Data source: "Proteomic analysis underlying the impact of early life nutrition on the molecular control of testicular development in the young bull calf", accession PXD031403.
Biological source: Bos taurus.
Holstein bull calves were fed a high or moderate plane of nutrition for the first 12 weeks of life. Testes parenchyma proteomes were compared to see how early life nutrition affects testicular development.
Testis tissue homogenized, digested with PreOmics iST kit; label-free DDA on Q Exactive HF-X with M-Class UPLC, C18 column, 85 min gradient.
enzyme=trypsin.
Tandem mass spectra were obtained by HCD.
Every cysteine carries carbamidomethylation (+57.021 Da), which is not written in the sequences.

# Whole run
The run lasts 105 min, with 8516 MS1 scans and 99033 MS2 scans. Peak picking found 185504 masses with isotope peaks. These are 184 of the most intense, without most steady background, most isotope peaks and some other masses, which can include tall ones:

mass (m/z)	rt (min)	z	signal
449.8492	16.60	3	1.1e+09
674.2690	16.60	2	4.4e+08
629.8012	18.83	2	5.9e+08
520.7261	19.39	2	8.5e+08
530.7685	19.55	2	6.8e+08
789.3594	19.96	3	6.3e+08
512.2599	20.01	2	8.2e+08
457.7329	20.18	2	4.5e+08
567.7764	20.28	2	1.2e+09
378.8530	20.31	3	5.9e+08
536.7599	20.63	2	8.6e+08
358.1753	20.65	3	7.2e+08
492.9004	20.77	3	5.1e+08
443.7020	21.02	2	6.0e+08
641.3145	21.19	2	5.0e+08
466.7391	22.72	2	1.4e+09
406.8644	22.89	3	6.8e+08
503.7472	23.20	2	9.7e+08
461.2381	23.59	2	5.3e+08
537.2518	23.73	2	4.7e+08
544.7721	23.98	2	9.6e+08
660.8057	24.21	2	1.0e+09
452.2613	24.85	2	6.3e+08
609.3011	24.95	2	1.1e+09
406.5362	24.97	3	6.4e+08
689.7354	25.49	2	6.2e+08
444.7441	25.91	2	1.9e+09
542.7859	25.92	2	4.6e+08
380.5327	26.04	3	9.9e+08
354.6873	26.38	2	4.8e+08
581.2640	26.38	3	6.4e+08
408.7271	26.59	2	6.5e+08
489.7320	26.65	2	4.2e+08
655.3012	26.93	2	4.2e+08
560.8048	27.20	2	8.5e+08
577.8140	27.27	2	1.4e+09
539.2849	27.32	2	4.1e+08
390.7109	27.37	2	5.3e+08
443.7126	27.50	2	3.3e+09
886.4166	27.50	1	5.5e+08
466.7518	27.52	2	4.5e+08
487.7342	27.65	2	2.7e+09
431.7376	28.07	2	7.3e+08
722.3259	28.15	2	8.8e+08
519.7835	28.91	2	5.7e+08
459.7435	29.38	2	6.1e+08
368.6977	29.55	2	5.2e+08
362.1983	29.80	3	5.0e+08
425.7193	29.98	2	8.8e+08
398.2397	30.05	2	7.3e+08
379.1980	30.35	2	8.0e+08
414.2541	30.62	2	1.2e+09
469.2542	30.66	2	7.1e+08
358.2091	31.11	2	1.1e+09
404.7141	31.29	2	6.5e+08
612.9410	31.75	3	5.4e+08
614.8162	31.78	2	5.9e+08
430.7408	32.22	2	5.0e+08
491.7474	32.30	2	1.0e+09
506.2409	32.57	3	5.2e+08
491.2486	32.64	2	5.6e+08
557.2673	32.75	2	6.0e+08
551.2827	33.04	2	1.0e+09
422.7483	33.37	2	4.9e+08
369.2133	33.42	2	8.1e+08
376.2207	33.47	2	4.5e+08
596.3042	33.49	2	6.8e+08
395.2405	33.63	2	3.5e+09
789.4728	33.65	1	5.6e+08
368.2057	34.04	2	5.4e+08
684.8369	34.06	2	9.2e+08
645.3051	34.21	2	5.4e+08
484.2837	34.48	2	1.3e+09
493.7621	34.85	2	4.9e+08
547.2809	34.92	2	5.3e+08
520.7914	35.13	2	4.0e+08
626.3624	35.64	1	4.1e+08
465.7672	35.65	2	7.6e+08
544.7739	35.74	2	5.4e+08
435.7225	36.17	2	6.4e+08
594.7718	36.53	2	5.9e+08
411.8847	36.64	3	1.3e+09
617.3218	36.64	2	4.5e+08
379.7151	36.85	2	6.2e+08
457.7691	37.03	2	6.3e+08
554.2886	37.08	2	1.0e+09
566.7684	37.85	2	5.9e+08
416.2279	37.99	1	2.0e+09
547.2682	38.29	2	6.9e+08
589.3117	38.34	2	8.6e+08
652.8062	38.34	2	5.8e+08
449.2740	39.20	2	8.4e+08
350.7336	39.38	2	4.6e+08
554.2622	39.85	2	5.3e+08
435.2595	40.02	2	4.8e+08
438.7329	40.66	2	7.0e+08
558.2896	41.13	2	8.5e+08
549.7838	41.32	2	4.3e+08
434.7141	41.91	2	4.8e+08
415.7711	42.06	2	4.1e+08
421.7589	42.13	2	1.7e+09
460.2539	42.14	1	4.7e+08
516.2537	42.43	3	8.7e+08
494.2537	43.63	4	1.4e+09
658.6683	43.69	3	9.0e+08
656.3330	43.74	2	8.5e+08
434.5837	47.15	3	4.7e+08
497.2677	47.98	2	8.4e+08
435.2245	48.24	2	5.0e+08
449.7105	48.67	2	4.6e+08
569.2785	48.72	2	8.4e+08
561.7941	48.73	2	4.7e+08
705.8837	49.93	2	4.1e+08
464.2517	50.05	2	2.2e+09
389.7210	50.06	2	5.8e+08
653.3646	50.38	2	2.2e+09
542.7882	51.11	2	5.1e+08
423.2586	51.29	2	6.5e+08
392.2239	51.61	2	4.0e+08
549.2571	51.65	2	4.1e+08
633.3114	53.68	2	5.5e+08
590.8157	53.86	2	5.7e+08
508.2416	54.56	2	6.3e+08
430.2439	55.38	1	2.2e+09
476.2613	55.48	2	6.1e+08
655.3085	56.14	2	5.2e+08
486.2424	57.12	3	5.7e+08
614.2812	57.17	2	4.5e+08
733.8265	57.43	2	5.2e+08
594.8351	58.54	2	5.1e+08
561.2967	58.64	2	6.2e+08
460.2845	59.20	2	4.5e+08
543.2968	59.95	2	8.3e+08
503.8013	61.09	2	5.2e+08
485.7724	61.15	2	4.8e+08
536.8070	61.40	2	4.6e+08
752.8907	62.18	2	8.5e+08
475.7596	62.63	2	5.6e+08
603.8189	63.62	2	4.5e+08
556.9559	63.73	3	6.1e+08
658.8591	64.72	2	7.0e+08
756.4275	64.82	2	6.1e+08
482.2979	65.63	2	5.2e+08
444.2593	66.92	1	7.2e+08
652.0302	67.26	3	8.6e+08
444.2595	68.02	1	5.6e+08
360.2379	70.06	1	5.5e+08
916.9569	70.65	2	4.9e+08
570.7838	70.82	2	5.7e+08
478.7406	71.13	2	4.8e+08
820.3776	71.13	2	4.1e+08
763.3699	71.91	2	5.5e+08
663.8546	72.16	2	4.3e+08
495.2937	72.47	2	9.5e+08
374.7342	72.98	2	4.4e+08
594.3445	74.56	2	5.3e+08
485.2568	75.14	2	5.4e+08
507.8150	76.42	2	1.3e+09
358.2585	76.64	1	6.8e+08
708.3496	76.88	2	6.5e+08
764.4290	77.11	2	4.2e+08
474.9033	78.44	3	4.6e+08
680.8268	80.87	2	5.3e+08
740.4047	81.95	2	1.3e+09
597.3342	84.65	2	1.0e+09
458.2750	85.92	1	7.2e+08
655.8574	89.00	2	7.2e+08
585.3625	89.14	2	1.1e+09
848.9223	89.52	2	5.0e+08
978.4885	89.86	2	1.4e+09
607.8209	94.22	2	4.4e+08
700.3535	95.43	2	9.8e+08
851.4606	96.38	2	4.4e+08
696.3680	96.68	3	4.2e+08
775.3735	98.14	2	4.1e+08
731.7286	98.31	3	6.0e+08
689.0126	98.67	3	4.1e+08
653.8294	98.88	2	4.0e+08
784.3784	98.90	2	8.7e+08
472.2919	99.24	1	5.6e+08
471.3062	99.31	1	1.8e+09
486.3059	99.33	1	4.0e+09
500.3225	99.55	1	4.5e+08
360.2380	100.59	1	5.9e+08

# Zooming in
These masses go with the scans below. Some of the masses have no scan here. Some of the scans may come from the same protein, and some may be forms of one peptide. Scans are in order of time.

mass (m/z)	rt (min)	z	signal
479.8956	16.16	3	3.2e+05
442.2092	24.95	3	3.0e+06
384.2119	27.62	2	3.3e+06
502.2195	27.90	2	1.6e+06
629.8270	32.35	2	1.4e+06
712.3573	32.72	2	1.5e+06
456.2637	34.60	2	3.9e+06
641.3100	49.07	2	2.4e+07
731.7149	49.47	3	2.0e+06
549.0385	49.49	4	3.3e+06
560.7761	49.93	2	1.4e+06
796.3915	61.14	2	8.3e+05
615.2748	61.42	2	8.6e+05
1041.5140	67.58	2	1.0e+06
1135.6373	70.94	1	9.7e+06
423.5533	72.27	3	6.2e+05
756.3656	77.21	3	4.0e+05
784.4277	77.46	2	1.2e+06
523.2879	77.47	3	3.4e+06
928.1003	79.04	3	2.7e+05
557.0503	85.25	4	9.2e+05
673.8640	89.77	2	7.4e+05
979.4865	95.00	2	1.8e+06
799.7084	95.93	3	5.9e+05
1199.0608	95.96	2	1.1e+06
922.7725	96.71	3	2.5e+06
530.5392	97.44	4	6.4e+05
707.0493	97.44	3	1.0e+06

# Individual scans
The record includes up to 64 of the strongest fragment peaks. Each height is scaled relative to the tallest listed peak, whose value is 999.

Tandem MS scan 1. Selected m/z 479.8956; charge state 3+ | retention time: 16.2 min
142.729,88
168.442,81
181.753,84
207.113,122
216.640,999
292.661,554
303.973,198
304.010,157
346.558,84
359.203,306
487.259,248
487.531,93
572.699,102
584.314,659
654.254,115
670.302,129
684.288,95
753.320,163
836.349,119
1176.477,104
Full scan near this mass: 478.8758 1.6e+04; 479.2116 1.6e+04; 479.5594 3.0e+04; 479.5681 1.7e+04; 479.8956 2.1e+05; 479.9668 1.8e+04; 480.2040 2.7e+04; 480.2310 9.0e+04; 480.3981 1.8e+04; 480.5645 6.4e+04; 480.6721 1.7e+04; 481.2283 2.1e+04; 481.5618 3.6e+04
Hits:
  VNGHSEETPQSPR - high
Peaks accounted for: y5++ = 292.661 | y3 = 359.203 | y4 = 487.259 | y5 = 584.314 | b7 = 753.320 | b8-H2O = 836.349

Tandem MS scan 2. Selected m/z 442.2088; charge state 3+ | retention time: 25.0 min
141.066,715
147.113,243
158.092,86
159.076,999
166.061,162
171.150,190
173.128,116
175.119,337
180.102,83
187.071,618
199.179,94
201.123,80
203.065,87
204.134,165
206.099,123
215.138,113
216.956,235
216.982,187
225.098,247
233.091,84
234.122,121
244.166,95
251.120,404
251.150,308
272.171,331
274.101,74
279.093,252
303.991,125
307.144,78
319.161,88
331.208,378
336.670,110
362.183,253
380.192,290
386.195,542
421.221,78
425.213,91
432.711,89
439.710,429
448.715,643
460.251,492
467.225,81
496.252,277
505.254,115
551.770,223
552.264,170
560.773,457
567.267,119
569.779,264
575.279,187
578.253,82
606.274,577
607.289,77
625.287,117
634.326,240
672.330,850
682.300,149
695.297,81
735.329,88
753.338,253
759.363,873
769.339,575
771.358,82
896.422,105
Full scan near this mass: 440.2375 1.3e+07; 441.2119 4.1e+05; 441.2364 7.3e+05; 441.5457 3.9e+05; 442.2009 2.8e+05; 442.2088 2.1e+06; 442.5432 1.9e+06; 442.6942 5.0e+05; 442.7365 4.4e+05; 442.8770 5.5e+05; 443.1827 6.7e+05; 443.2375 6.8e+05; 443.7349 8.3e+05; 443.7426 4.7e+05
Hits:
  GEELHSPDEGVR - very high
Peaks accounted for: y1-NH3 = 158.092 | a2 = 159.076 | y1 = 175.119 | b2 = 187.071 | internal HS = 225.098 | internal LH = 251.150 | y3 = 331.208 | y6++ = 336.670 | internal ELH-H2O = 362.183 | internal ELH = 380.192 | y8-H2O++ = 439.710 | y8++ = 448.715 | y4 = 460.251 | internal ELHS = 467.225 | y9-H2O++ = 496.252 | y9++ = 505.254 | y10-H2O++ = 560.773 | y10++ = 569.779 | y5 = 575.279 | y11-H2O++ = 625.287 | y6 = 672.330 | y7 = 759.363 | y8 = 896.422

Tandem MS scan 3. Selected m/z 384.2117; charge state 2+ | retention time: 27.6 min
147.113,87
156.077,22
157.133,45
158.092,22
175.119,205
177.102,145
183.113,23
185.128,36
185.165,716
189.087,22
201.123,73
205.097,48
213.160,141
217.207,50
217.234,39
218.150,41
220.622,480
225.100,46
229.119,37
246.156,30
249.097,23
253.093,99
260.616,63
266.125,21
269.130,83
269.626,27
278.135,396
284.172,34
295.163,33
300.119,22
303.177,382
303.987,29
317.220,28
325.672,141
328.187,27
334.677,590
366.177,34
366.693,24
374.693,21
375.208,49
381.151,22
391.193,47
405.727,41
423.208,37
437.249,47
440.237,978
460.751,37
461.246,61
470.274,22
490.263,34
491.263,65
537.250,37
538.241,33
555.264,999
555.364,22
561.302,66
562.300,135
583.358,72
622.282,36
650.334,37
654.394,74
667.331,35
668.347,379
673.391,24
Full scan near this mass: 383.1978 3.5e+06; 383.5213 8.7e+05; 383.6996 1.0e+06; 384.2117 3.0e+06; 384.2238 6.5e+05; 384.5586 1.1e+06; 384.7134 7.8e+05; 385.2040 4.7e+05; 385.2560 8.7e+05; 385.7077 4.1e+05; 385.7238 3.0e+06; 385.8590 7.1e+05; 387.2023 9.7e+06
Hits:
  VLDHGAR - very high
Peaks accounted for: y1-NH3 = 158.092 | y1 = 175.119 | a2 = 185.165 | internal LD-CO = 201.123 | b2 = 213.160 | y4++ = 220.622 | internal DH-CO = 225.100 | internal LD = 229.119 | y2 = 246.156 | internal DH = 253.093 | internal HGA = 266.125 | y5-H2O++ = 269.130 | y5++ = 278.135 | y3 = 303.177 | y6-H2O++ = 325.672 | b3 = 328.187 | y6++ = 334.677 | internal LDH = 366.177 | precursor-H2O++ = 375.208 | internal DHGA = 381.151 | y4-NH3 = 423.208 | y4 = 440.237 | y5-H2O = 537.250 | y5-NH3 = 538.241 | y5 = 555.264 | y6-H2O = 650.334 | y6 = 668.347

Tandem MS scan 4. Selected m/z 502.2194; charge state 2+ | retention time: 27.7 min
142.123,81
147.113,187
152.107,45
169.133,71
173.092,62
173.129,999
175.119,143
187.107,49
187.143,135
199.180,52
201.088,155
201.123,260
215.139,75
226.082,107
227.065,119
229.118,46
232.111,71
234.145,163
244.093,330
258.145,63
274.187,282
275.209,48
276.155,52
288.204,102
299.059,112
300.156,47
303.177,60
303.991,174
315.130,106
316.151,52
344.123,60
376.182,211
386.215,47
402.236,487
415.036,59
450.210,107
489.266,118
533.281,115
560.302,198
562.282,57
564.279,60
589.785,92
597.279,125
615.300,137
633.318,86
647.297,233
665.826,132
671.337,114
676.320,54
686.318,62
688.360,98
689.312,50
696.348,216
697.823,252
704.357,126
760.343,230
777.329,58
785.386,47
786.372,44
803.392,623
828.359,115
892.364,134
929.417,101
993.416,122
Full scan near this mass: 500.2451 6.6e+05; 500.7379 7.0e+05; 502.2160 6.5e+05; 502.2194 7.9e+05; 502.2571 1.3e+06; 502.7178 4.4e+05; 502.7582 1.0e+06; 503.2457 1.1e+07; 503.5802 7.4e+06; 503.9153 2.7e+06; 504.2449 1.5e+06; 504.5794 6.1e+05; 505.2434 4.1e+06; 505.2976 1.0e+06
Hits:
  DQYFM(+15.99)QR - high
Peaks accounted for: y1 = 175.119 | b2-H2O = 226.082 | b2-NH3 = 227.065 | b2 = 244.093 | y2 = 303.177 | y3-CH4SO = 386.215 | y3 = 450.210 | y4-CH4SO = 533.281 | y4 = 597.279 | y5-CH4SO = 696.348 | y5 = 760.343
Looks chimeric with: SLDQAINDK, 2+, precursor 502.26. Ions: y1 = 147.113 | b2 = 201.123 | b3 = 316.151 | y3 = 376.182 | y4 = 489.266 | y5 = 560.302 | y6 = 688.360 | y7 = 803.392

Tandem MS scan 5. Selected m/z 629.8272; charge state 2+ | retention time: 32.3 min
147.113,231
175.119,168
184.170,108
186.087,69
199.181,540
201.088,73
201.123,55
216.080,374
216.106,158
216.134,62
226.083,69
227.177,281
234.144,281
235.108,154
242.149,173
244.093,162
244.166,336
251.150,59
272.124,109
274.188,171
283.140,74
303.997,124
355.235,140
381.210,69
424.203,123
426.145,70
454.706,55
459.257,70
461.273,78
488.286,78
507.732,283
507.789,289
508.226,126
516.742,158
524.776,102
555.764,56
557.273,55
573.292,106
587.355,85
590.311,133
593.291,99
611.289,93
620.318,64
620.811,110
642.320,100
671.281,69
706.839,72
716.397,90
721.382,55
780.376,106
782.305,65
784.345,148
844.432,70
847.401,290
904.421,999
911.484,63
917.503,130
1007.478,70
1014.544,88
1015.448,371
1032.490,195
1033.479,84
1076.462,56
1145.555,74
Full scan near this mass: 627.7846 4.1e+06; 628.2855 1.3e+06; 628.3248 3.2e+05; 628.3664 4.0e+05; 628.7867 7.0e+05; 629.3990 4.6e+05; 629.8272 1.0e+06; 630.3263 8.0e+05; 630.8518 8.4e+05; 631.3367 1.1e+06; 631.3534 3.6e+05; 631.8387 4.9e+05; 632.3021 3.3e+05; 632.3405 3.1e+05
Hits:
  ILQGPCEQVSK - very high
Peaks accounted for: y1 = 147.113 | internal QG = 186.087 | a2 = 199.181 | y2-H2O = 216.134 | b2 = 227.177 | y2 = 234.144 | internal LQ = 242.149 | internal QGP = 283.140 | b3 = 355.235 | y7++ = 424.203 | y4 = 461.273 | y9-H2O++ = 507.732 | y9-NH3++ = 508.226 | y9++ = 516.742 | y10++ = 573.292 | y5 = 590.311 | precursor-H2O++ = 620.811 | b7-H2O = 780.376 | y7 = 847.401 | y8 = 904.421 | b9-H2O = 1007.478 | y9-NH3 = 1015.448 | y9 = 1032.490 | y10 = 1145.555

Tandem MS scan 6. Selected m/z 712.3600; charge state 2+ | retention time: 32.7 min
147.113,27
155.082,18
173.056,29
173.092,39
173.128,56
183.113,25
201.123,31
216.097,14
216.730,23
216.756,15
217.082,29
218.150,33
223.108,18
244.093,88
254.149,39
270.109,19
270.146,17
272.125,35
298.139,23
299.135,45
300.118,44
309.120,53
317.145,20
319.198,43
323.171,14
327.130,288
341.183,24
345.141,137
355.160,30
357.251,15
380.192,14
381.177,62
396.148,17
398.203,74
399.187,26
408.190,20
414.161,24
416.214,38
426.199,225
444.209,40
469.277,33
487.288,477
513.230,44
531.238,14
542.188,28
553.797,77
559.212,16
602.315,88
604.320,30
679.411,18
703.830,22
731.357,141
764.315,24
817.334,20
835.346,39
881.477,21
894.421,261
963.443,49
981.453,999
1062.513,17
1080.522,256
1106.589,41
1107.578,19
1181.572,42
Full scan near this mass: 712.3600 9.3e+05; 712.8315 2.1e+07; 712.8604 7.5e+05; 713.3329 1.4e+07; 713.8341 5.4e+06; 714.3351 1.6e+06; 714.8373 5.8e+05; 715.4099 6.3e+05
Hits:
  SETPQDSPGPAPLK - high
Peaks accounted for: y1 = 147.113 | b2 = 217.082 | b3-H2O = 300.118 | y3 = 357.251 | y11++ = 553.797 | y12++ = 604.320 | y7 = 679.411 | y9 = 881.477 | y11 = 1106.589
Looks chimeric with: GDATVSYEDPATAK, 2+, precursor 712.83. Ions: b2 = 173.056 | y2 = 218.150 | b3 = 244.093 | y3 = 319.198 | b4 = 345.141 | b5 = 444.209 | y5 = 487.288 | b6 = 531.238 | y6 = 602.315 | y7 = 731.357 | y8 = 894.421 | y9 = 981.453 | y10 = 1080.522 | y11 = 1181.572

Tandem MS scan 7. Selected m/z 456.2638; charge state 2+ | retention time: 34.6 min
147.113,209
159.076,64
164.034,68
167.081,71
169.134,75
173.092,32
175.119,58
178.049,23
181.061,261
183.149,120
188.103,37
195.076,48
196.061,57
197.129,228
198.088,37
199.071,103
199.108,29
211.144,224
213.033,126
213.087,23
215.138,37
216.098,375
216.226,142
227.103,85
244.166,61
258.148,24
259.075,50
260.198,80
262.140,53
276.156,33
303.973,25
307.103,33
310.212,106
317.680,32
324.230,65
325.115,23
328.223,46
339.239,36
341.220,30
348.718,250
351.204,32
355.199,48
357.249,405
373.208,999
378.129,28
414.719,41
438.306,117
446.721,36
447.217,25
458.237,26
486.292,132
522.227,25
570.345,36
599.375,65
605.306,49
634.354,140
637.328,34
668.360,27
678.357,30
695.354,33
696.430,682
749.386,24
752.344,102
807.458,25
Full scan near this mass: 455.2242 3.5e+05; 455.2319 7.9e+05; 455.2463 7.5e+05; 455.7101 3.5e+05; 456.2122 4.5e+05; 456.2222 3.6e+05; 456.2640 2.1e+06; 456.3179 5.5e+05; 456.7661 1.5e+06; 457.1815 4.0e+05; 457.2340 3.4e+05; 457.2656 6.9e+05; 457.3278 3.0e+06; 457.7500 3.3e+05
Hits:
  SQPLIPEK - very high
Peaks accounted for: y1 = 147.113 | internal PL-CO = 183.149 | a2 = 188.103 | b2-H2O = 198.088 | b2-NH3 = 199.071 | internal PE-CO = 199.108 | internal PL = 211.144 | b2 = 216.098 | internal PE = 227.103 | y2 = 276.156 | internal PLI = 324.230 | y6++ = 348.718 | y3-H2O = 355.199 | y3 = 373.208 | y4 = 486.292 | y5 = 599.375 | y6 = 696.430 | y7-NH3 = 807.458

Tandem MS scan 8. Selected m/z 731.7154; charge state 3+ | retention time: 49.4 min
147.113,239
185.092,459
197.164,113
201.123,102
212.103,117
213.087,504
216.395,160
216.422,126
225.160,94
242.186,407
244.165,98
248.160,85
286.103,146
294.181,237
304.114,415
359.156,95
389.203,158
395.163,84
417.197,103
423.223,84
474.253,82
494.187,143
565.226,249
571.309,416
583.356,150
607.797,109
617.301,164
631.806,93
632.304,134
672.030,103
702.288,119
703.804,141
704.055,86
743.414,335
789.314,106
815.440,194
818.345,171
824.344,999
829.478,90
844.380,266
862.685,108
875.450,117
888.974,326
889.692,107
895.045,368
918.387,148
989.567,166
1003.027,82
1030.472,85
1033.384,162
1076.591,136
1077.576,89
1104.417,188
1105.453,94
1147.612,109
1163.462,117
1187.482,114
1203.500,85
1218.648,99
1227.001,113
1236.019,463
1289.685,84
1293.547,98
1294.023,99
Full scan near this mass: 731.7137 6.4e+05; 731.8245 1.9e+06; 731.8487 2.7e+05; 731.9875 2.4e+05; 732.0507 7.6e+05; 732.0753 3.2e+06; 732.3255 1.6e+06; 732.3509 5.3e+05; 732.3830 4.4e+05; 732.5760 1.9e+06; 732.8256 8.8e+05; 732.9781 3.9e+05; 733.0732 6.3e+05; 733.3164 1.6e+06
Hits:
  TSDIFGSPVAAASPTAHPNKPK - very high
Peaks accounted for: y1 = 147.113 | y2 = 244.165 | b3-H2O = 286.103 | b3 = 304.114 | a4 = 389.203 | b4 = 417.197 | y5 = 583.356 | y15++ = 743.414 | y17++ = 815.440 | y18++ = 888.974 | y20++ = 1003.027 | y10 = 1076.591 | y11 = 1147.612 | y12 = 1218.648 | y13 = 1289.685

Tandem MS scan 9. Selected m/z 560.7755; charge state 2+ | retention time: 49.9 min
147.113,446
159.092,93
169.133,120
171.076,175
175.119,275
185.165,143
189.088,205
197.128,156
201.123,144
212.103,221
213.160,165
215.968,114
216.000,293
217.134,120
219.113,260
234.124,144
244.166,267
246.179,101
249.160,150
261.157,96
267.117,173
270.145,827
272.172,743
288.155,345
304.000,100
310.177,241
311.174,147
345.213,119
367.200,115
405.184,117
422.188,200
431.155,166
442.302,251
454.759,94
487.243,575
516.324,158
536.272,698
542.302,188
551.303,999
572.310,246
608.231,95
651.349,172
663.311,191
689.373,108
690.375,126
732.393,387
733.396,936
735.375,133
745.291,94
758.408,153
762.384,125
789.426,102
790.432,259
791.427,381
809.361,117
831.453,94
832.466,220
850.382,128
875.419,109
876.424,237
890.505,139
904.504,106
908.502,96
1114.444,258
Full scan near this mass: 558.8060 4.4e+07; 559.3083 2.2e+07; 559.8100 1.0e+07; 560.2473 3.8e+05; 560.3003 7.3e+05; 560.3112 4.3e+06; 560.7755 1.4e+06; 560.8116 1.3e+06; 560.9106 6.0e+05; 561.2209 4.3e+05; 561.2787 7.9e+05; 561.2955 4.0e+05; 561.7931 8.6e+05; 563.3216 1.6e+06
Hits:
  FPNVECINK - high
Peaks accounted for: y1 = 147.113 | a2 = 217.134 | y2 = 261.157 | y8++ = 487.243 | y5 = 663.311 | y6 = 762.384 | y7 = 876.424

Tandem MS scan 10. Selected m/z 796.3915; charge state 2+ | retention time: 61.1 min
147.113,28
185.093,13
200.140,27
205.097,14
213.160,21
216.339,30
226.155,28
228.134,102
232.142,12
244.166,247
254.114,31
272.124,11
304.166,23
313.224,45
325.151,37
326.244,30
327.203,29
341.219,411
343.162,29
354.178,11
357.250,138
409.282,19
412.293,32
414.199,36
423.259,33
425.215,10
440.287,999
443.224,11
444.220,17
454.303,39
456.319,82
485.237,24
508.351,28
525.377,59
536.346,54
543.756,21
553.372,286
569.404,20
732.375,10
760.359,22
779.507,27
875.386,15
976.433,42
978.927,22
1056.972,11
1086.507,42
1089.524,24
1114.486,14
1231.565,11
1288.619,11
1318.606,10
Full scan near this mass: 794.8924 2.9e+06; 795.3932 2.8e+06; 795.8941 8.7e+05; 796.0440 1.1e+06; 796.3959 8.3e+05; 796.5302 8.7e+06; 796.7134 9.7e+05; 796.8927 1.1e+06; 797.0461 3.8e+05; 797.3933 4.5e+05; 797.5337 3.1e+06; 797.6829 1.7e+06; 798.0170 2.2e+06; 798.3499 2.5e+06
Hits:
  GFVAQLTDGATSPDGR - high
Peaks accounted for: b2 = 205.097 | y2 = 232.142 | b3 = 304.166 | y4 = 444.220 | y8 = 760.359 | y9 = 875.386 | y10 = 976.433 | y11 = 1089.524 | y13 = 1288.619

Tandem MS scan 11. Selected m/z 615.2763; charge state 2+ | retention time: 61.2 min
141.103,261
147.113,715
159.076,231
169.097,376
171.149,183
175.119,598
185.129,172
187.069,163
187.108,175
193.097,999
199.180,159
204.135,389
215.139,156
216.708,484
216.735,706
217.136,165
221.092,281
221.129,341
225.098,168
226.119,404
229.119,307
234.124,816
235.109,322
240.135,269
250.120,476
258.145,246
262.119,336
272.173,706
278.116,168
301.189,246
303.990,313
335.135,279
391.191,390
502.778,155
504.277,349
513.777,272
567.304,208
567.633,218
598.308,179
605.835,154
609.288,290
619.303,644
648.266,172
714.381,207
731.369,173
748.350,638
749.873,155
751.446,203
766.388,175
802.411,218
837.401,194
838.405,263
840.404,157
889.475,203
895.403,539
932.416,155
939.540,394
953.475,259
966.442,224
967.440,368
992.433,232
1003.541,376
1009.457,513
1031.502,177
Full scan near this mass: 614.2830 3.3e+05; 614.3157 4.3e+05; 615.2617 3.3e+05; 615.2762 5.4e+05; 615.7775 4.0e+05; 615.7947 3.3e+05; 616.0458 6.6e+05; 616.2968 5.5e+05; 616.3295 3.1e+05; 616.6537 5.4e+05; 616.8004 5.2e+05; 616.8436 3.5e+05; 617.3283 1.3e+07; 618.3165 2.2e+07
Hits:
  GYNFEDLTDR - very high
Peaks accounted for: y1 = 175.119 | a2 = 193.097 | b2 = 221.092 | b3 = 335.135 | y3 = 391.191 | y4 = 504.277 | y5 = 619.303 | y6 = 748.350 | y7 = 895.403 | y8-NH3 = 992.433 | y8 = 1009.457

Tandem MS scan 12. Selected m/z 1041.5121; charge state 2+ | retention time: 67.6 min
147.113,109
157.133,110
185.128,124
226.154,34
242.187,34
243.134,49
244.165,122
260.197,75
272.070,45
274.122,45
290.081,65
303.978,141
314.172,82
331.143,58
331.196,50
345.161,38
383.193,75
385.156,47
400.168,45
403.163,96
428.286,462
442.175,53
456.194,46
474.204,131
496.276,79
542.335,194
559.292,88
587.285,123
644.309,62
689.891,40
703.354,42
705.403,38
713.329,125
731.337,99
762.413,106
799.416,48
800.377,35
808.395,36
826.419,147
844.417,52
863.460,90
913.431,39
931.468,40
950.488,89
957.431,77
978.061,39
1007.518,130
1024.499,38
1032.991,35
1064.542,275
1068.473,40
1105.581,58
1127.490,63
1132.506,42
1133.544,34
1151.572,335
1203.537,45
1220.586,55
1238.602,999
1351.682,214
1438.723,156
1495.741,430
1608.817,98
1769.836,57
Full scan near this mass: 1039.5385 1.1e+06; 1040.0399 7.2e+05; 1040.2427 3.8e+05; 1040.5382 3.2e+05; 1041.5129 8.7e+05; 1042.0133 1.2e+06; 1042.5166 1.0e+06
Hits:
  ALECLGSISSGGSTGYNPALK - moderate
Peaks accounted for: y1 = 147.113 | a2 = 157.133 | b2 = 185.128 | y2-H2O = 242.187 | internal LE = 243.134 | y2 = 260.197 | internal EC-H2O = 272.070 | internal CL = 274.122 | internal EC = 290.081 | b3 = 314.172 | internal CLG = 331.143 | internal LEC-H2O = 385.156 | internal LEC = 403.163 | y4 = 428.286 | b4-H2O = 456.194 | b4 = 474.204 | y5 = 542.335 | a5 = 559.292 | b5 = 587.285 | b6 = 644.309 | y6 = 705.403 | b7-H2O = 713.329 | b7 = 731.337 | y7 = 762.413 | b8-H2O = 826.419 | b8 = 844.417 | y8 = 863.460 | b9-H2O = 913.431 | b9 = 931.468 | y9 = 950.488 | y10 = 1007.518 | precursor-NH3++ = 1032.991 | y11 = 1064.542 | y12-H2O = 1133.544 | y12 = 1151.572 | y13-H2O = 1220.586 | y13 = 1238.602 | y14 = 1351.682 | y15 = 1438.723 | y16 = 1495.741 | y17 = 1608.817

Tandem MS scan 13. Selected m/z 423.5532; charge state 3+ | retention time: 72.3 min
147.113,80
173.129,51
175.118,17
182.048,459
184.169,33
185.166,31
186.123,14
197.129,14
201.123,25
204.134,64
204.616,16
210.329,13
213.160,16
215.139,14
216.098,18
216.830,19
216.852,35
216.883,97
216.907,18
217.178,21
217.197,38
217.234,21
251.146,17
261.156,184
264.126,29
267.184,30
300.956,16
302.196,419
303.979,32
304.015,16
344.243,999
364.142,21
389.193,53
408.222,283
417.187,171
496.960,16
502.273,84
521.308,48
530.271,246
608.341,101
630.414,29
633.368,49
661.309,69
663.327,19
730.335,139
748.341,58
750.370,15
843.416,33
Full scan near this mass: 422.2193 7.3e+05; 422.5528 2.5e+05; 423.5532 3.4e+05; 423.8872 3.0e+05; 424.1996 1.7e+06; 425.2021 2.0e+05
Hits:
  CSSRAVSIFNK - very high
Peaks accounted for: y1 = 147.113 | y3++ = 204.616 | y2 = 261.156 | y3 = 408.222 | y4 = 521.308 | y5 = 608.341 | b6 = 661.309 | b7-H2O = 730.335 | b7 = 748.341 | b8-H2O = 843.416

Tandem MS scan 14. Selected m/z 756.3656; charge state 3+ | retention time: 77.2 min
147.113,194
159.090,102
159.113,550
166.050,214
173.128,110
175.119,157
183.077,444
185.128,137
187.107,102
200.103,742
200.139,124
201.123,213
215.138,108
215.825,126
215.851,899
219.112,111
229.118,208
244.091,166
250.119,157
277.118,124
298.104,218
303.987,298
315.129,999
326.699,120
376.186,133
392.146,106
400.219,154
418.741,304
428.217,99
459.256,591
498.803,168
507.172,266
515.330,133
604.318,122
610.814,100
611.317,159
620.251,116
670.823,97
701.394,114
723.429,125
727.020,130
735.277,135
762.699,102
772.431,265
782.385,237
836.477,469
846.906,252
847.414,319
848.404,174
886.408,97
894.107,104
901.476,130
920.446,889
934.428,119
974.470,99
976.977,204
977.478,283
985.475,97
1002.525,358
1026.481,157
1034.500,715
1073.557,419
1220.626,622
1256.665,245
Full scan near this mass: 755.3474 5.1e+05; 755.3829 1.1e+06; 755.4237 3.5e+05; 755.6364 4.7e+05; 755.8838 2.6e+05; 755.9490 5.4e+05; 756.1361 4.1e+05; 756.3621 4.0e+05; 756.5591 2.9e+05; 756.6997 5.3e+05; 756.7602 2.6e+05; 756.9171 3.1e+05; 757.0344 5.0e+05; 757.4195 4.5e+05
Hits:
  AQDIFEDDIFATEANKPSQK - very high
Peaks accounted for: y1 = 147.113 | b2-NH3 = 183.077 | b2 = 200.103 | internal DI-CO = 201.123 | internal FA = 219.112 | internal DI = 229.118 | internal QD = 244.091 | internal FE = 277.118 | b3-NH3 = 298.104 | b3 = 315.129 | internal DIF = 376.186 | internal FED = 392.146 | a4 = 400.219 | b4 = 428.217 | y4 = 459.256 | internal FEDD = 507.172 | y11++ = 610.814 | y6 = 701.394 | y7 = 772.431 | y14++ = 782.385 | y15++ = 846.906 | y15++ isotope = 847.414 | y8 = 901.476 | y16++ = 920.446 | y17++ = 976.977 | y17++ isotope = 977.478 | y9 = 1002.525 | y18++ = 1034.500 | y10 = 1073.557 | y11 = 1220.626

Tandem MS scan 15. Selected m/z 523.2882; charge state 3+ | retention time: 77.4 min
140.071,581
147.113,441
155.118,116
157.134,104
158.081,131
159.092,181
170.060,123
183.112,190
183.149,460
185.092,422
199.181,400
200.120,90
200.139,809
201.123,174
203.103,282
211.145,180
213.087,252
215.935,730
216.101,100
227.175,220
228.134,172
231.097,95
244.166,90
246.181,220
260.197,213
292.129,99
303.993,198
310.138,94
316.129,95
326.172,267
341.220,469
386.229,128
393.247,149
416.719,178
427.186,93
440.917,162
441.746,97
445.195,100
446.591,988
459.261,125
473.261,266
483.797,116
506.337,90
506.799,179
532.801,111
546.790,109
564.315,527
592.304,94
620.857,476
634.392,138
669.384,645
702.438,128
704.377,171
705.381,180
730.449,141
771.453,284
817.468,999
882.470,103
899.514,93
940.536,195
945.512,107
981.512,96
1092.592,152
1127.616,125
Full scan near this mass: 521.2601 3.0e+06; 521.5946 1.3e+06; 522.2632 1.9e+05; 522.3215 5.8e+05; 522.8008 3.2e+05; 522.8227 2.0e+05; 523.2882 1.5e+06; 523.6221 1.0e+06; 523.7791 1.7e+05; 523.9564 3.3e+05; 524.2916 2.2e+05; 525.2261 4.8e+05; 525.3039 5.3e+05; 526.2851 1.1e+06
Hits:
  ETPLDLQHQLFVK - very high
Peaks accounted for: y1 = 147.113 | a2 = 203.103 | b2-H2O = 213.087 | b2 = 231.097 | y2 = 246.181 | b3-H2O = 310.138 | internal PLD = 326.172 | y6++ = 386.229 | y3 = 393.247 | y7-NH3++ = 441.746 | y11+++ = 446.591 | y4 = 506.337 | y8++ = 506.799 | y9++ = 564.315 | y10++ = 620.857 | y5 = 634.392 | y11++ = 669.384 | internal PLDLQH = 704.377 | y6 = 771.453 | y7 = 899.514 | y9 = 1127.616

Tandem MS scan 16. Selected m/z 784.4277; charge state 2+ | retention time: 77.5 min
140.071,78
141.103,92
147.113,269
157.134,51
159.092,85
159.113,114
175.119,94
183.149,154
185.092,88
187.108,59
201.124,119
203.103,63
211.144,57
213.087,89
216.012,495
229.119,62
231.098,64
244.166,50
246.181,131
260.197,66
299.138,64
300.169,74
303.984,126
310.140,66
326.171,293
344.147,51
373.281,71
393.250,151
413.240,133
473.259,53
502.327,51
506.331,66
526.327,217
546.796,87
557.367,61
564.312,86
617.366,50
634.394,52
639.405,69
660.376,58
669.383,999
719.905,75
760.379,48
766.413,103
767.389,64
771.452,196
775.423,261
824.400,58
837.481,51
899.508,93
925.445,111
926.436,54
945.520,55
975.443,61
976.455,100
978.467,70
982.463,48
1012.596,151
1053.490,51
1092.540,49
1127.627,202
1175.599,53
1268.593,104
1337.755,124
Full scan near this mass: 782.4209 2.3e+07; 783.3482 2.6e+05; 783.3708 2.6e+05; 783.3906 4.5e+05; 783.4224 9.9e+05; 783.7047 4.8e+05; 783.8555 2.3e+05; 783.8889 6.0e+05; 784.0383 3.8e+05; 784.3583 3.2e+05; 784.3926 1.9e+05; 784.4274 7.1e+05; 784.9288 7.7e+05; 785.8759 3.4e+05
Same neutral mass as scan 15, at another charge and at about the same time. The peaks in common include that scan's y3, y4, y5, y6, y7, y9, y9++ and y11++.
Hits:
  ETPLDLQHQLFVK - very high
Peaks accounted for: y1 = 147.113 | internal PL-CO = 183.149 | internal LD-CO = 201.124 | a2 = 203.103 | internal PL = 211.144 | b2-H2O = 213.087 | internal LD = 229.119 | b2 = 231.098 | y2 = 246.181 | b3-H2O = 310.140 | internal PLD = 326.171 | y3 = 393.250 | y4 = 506.331 | y9++ = 564.312 | y5-NH3 = 617.366 | y5 = 634.394 | y11-H2O++ = 660.376 | y11++ = 669.383 | y12++ = 719.905 | y6 = 771.452 | precursor-H2O++ = 775.423 | y7 = 899.508 | y8 = 1012.596 | y9 = 1127.627 | b10 = 1175.599 | y11 = 1337.755

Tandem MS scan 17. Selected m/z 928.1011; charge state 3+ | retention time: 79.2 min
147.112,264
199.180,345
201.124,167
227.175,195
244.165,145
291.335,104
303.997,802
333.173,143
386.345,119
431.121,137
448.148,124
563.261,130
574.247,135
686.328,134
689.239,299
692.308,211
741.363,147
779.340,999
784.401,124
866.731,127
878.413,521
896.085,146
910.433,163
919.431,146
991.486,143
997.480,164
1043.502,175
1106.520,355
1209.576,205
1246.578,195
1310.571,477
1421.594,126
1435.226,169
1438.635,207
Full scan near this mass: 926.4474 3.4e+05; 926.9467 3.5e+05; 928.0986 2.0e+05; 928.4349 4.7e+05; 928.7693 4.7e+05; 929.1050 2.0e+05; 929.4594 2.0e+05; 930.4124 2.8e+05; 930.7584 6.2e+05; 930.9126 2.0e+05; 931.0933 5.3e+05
Hits:
  IINSEEIEDTTVQGM(+15.99)DLVSEETGEK - very high
Peaks accounted for: y1 = 147.112 | a2 = 199.180 | internal TV = 201.124 | b2 = 227.175 | y3 = 333.173 | internal QGM(+15.99)D = 448.148 | y5 = 563.261 | b6 = 686.328 | y6 = 692.308 | y7 = 779.340 | y8 = 878.413 | y9 = 991.486 | b9 = 1043.502 | y10 = 1106.520 | y12-CH4SO = 1246.578 | y12 = 1310.571 | y13-NH3 = 1421.594 | y13 = 1438.635

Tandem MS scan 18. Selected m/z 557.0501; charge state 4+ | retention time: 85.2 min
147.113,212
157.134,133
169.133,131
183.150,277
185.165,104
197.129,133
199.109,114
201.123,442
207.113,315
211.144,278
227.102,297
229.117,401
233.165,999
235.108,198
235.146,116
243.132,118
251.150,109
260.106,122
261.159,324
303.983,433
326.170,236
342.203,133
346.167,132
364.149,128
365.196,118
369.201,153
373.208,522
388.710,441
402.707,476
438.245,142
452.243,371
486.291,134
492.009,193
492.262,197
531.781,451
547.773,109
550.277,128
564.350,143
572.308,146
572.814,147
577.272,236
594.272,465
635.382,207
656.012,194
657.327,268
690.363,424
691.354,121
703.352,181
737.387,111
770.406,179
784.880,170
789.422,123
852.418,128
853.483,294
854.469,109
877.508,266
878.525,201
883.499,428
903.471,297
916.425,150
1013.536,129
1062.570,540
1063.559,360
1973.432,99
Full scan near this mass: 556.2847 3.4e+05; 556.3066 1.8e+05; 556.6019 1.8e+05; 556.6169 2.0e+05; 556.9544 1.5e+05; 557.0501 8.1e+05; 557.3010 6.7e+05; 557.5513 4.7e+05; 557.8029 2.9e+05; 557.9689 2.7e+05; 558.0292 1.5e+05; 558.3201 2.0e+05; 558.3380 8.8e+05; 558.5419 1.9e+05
Hits:
  IFPEVMHPLVPIDNHIPEK - high
Peaks accounted for: y1 = 147.113 | a2 = 233.165 | b2 = 261.159 | internal PEV = 326.170 | y6++ = 369.201 | y3 = 373.208 | y4 = 486.291 | y17++++ = 492.009 | y17++++ isotope = 492.262 | y9++ = 531.781 | y10-H2O++ = 572.308 | y10-H2O++ isotope = 572.814 | internal PIDNH = 577.272 | internal PEVMH = 594.272 | y6 = 737.387 | y7 = 852.418 | y9 = 1062.570

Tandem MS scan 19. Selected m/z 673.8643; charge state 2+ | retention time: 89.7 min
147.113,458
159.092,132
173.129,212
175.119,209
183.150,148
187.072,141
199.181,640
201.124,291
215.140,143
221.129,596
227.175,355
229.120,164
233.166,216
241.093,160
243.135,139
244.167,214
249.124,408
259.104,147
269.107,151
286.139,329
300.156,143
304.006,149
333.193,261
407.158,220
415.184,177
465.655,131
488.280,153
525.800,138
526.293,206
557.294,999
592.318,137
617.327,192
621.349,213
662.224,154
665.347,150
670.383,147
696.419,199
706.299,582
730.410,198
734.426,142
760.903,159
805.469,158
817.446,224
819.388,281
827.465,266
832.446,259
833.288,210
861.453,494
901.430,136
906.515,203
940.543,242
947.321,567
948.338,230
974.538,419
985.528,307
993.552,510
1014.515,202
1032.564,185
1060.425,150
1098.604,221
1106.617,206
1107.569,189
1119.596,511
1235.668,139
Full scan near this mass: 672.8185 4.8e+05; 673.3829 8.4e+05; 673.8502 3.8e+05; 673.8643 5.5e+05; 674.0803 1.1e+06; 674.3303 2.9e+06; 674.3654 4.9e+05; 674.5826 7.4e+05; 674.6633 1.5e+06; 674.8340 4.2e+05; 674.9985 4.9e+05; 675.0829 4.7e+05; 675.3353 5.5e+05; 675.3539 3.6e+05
Hits:
  TFISDLLPPTDK - high
  GNSIIMLEALER isolated at M+1 - very low
More than one sequence is compatible with the scan.
Peaks accounted for, assuming the first: y1 = 147.113 | a2 = 221.129 | b2 = 249.124 | y5 = 557.294 | precursor-NH3++ = 665.347 | y6 = 670.383 | y9 = 985.528 | y10 = 1098.604
Looks chimeric with: YDQLMHLLWK, 2+, precursor 673.85. Ions: y2 = 333.193 | b3 = 407.158 | y5 = 696.419 | y6 = 827.465 | b7 = 901.430 | y7 = 940.543 | b8 = 1014.515

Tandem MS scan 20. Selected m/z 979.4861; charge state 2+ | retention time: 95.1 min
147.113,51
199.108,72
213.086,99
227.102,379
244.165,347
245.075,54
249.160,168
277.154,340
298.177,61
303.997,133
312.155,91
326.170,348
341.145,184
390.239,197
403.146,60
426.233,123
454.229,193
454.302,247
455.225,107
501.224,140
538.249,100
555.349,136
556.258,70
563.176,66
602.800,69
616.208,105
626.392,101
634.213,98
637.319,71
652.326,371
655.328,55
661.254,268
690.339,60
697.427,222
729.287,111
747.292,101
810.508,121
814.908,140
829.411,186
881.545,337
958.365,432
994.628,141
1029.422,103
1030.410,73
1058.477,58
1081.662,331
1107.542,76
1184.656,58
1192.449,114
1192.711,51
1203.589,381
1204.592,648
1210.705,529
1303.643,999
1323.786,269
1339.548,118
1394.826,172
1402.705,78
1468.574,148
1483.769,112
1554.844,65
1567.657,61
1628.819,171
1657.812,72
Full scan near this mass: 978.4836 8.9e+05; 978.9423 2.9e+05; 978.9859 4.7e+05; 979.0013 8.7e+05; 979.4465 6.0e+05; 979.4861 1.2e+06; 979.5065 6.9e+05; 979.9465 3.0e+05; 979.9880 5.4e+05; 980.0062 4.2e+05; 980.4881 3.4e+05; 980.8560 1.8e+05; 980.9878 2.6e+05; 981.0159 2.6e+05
Hits:
  ETVPEVPPLLFSDEEEK - high
Peaks accounted for: y1 = 147.113 | b2-H2O = 213.086 | internal TVP = 298.177 | b3-H2O = 312.155 | internal VPE = 326.170 | b5-H2O = 538.249 | b5 = 556.258 | b6-H2O = 637.319 | y11++ = 652.326 | b6 = 655.328 | y14++ = 814.908 | y11 = 1303.643 | y12 = 1402.705 | y14 = 1628.819
Looks chimeric with: GTDECAIESIALAATPIPK, 2+, precursor 979.00. Ions: y2 = 244.165 | b4 = 403.146 | y4 = 454.302 | y5 = 555.349 | b5 = 563.176 | y6 = 626.392 | b6 = 634.213 | y7 = 697.427 | y8 = 810.508 | y9 = 881.545 | y10 = 994.628 | y11 = 1081.662 | y12 = 1210.705 | y13 = 1323.786 | y14 = 1394.826

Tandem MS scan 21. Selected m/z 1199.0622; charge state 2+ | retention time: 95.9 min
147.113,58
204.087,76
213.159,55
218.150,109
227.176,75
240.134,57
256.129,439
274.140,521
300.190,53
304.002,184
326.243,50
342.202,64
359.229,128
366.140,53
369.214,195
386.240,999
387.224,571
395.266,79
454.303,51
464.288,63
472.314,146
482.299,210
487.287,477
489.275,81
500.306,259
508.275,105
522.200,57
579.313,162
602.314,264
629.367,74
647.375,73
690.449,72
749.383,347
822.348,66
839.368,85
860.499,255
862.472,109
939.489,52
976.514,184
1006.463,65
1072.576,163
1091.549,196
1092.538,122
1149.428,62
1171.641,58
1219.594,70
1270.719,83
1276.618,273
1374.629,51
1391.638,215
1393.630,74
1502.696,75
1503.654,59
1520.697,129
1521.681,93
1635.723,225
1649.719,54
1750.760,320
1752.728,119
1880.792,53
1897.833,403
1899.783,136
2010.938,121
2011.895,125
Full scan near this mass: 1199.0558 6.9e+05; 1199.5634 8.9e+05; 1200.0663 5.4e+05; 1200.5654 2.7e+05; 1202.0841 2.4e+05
Hits:
  SSVLLFDDEDGQDNLFDTPAAK - very high
Peaks accounted for: y1 = 147.113 | internal VL = 213.159 | y2 = 218.150 | internal LL = 227.176 | internal PAA = 240.134 | b3-H2O = 256.129 | b3 = 274.140 | internal SVL = 300.190 | internal VLL = 326.243 | a4 = 359.229 | b4-H2O = 369.214 | y4 = 386.240 | b4 = 387.224 | a5 = 472.314 | b5-H2O = 482.299 | y5 = 487.287 | internal LLFD = 489.275 | b5 = 500.306 | y6 = 602.314 | b6-H2O = 629.367 | b6 = 647.375 | y7 = 749.383 | y8 = 862.472 | y9 = 976.514 | b9 = 1006.463 | y10 = 1091.549 | y11 = 1219.594 | y12 = 1276.618 | y13-NH3 = 1374.629 | y13 = 1391.638 | y14-H2O = 1502.696 | y14-NH3 = 1503.654 | y14 = 1520.697 | y15 = 1635.723 | y16 = 1750.760 | y17-NH3 = 1880.792 | y17 = 1897.833 | b18 = 2011.895

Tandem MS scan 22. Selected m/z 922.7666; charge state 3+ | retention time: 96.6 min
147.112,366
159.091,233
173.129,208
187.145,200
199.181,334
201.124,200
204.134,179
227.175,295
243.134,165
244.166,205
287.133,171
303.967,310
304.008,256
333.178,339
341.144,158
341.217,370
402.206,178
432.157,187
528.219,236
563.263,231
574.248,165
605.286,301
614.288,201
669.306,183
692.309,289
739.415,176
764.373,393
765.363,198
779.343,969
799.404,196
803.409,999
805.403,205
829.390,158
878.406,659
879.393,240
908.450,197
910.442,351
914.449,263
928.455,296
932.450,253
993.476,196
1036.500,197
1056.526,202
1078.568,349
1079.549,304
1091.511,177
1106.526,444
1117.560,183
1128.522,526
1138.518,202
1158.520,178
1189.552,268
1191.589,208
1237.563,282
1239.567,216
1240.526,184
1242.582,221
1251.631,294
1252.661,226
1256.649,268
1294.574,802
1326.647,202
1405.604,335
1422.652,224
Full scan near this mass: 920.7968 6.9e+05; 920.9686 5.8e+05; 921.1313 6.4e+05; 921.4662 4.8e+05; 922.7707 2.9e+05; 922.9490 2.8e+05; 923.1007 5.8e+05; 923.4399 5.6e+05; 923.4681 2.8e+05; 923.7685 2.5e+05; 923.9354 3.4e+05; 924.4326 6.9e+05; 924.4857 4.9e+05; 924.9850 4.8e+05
Relative to scan 17, this peptide measures about 16.00 Da lighter. Recurring here: that scan's b2, y1, y3, y5, y6, y7, y8 and y10. Shifted by that mass: scan 17's y12 to 1294.574, y13 to 1422.652.
Hits:
  IINSEEIEDTTVQGMDLVSEETGEK - very high
Peaks accounted for: y1 = 147.112 | a2 = 199.181 | b2 = 227.175 | y3 = 333.178 | b3 = 341.217 | y5 = 563.263 | b6-NH3 = 669.306 | y6 = 692.309 | y7 = 779.343 | b7 = 799.404 | y8 = 878.406 | b8-H2O = 910.442 | b8 = 928.455 | y10 = 1106.526 | y11 = 1237.563 | y12 = 1294.574 | b12-H2O = 1326.647 | y13-NH3 = 1405.604 | y13 = 1422.652

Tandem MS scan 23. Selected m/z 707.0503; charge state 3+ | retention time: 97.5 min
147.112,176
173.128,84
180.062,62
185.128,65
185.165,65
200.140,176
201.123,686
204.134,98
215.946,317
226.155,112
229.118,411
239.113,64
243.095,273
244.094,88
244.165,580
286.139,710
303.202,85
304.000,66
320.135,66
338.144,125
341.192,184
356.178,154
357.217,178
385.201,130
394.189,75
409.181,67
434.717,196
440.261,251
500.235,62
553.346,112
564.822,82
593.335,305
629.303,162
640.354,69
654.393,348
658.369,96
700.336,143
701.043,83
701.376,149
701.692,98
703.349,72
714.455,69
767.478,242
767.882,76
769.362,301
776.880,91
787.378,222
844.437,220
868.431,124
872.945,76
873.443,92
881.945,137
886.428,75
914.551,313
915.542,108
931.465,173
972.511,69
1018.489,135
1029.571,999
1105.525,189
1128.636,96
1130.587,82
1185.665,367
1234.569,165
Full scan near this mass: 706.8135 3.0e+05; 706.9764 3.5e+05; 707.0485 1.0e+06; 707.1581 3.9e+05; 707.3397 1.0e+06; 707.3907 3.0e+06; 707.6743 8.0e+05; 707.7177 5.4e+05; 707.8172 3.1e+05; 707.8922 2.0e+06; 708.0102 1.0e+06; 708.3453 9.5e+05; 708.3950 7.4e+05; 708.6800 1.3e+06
Hits:
  EAHAYQVLENIHFPLIPK - high
Peaks accounted for: y1 = 147.112 | y2-H2O = 226.155 | y2 = 244.165 | b3-H2O = 320.135 | b3 = 338.144 | b4 = 409.181 | y16+++ = 640.354 | precursor-H2O+++ = 701.043 | precursor-NH3+++ = 701.376 | b12++ = 703.349 | y6 = 714.455 | b13-H2O++ = 767.882 | b13++ = 776.880 | b15-H2O++ = 872.945 | b15-NH3++ = 873.443 | b15++ = 881.945
Looks chimeric with: HTFSGVASVESSSGEAFHVGK, 3+, precursor 707.34. Ions: y2 = 204.134 | b2 = 239.113 | y3 = 303.202 | y4 = 440.261 | b6 = 629.303 | y6 = 658.369 | b7 = 700.336 | y9 = 931.465 | y10 = 1018.489 | y11 = 1105.525 | y12 = 1234.569

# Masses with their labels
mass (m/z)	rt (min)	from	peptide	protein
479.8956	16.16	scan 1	VNGHSEETPQSPR	ERBIN
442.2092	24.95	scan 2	GEELHSPDEGVR	IPO9
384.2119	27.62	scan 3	VLDHGAR	CCT6A (or a close relative)
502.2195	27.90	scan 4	DQYFM(+15.99)QR	SLK
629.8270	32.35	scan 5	ILQGPCEQVSK	RASSF2
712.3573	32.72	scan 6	SETPQDSPGPAPLK	WASHC2A
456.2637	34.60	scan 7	SQPLIPEK	WASHC2A
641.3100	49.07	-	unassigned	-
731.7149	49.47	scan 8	TSDIFGSPVAAASPTAHPNKPK	JPT2
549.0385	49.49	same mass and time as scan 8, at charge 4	TSDIFGSPVAAASPTAHPNKPK	JPT2
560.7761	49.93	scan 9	FPNVECINK	ERBIN
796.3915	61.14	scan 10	GFVAQLTDGATSPDGR	WASHC2A
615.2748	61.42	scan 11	GYNFEDLTDR	WDR26
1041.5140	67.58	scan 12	ALECLGSISSGGSTGYNPALK (uncertain)	-
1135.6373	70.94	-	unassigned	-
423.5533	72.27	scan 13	CSSRAVSIFNK	HEATR3
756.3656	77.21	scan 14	AQDIFEDDIFATEANKPSQK	WASHC2A
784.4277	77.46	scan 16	ETPLDLQHQLFVK	ALG1
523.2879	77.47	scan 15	ETPLDLQHQLFVK	ALG1
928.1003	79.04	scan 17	IINSEEIEDTTVQGM(+15.99)DLVSEETGEK	SLK
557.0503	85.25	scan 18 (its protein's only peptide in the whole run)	IFPEVMHPLVPIDNHIPEK	SDC4 (rests on one peptide)
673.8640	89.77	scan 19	TFISDLLPPTDK	HEATR3
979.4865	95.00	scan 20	ETVPEVPPLLFSDEEEK	WASHC2A
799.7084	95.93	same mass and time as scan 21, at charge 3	SSVLLFDDEDGQDNLFDTPAAK	WASHC2A
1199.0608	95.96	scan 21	SSVLLFDDEDGQDNLFDTPAAK	WASHC2A
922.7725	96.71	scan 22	IINSEEIEDTTVQGMDLVSEETGEK	SLK
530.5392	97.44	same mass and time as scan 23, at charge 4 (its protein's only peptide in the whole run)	EAHAYQVLENIHFPLIPK	KLHL36 (rests on one peptide)
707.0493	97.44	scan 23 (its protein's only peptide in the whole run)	EAHAYQVLENIHFPLIPK	KLHL36 (rests on one peptide)

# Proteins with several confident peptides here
- Scans 1 and 9: 2 peptides of Erbin (ERBIN, E1BKT3). These scans cover residues 813-834 of its 1460 residues.
- Scans 4, 17 and 22: 2 peptides of non-specific serine/threonine protein kinase (SLK, G3X696). These scans cover residues 486-510 and 1034-1040 of its 1240 residues.
- Scans 6, 7, 10, 14, 20 and 21: 6 peptides of WASH complex subunit 2A (WASHC2A, F1MTG3). These scans cover residues 566-587, 713-729, 890-897, 930-943, 1061-1076 and 1223-1242 of its 1333 residues.
- Scans 13 and 19: 2 peptides of HEAT repeat containing 3 (HEATR3, A0AAA9S0G4). These scans cover residues 172-182 and 339-350 of its 696 residues.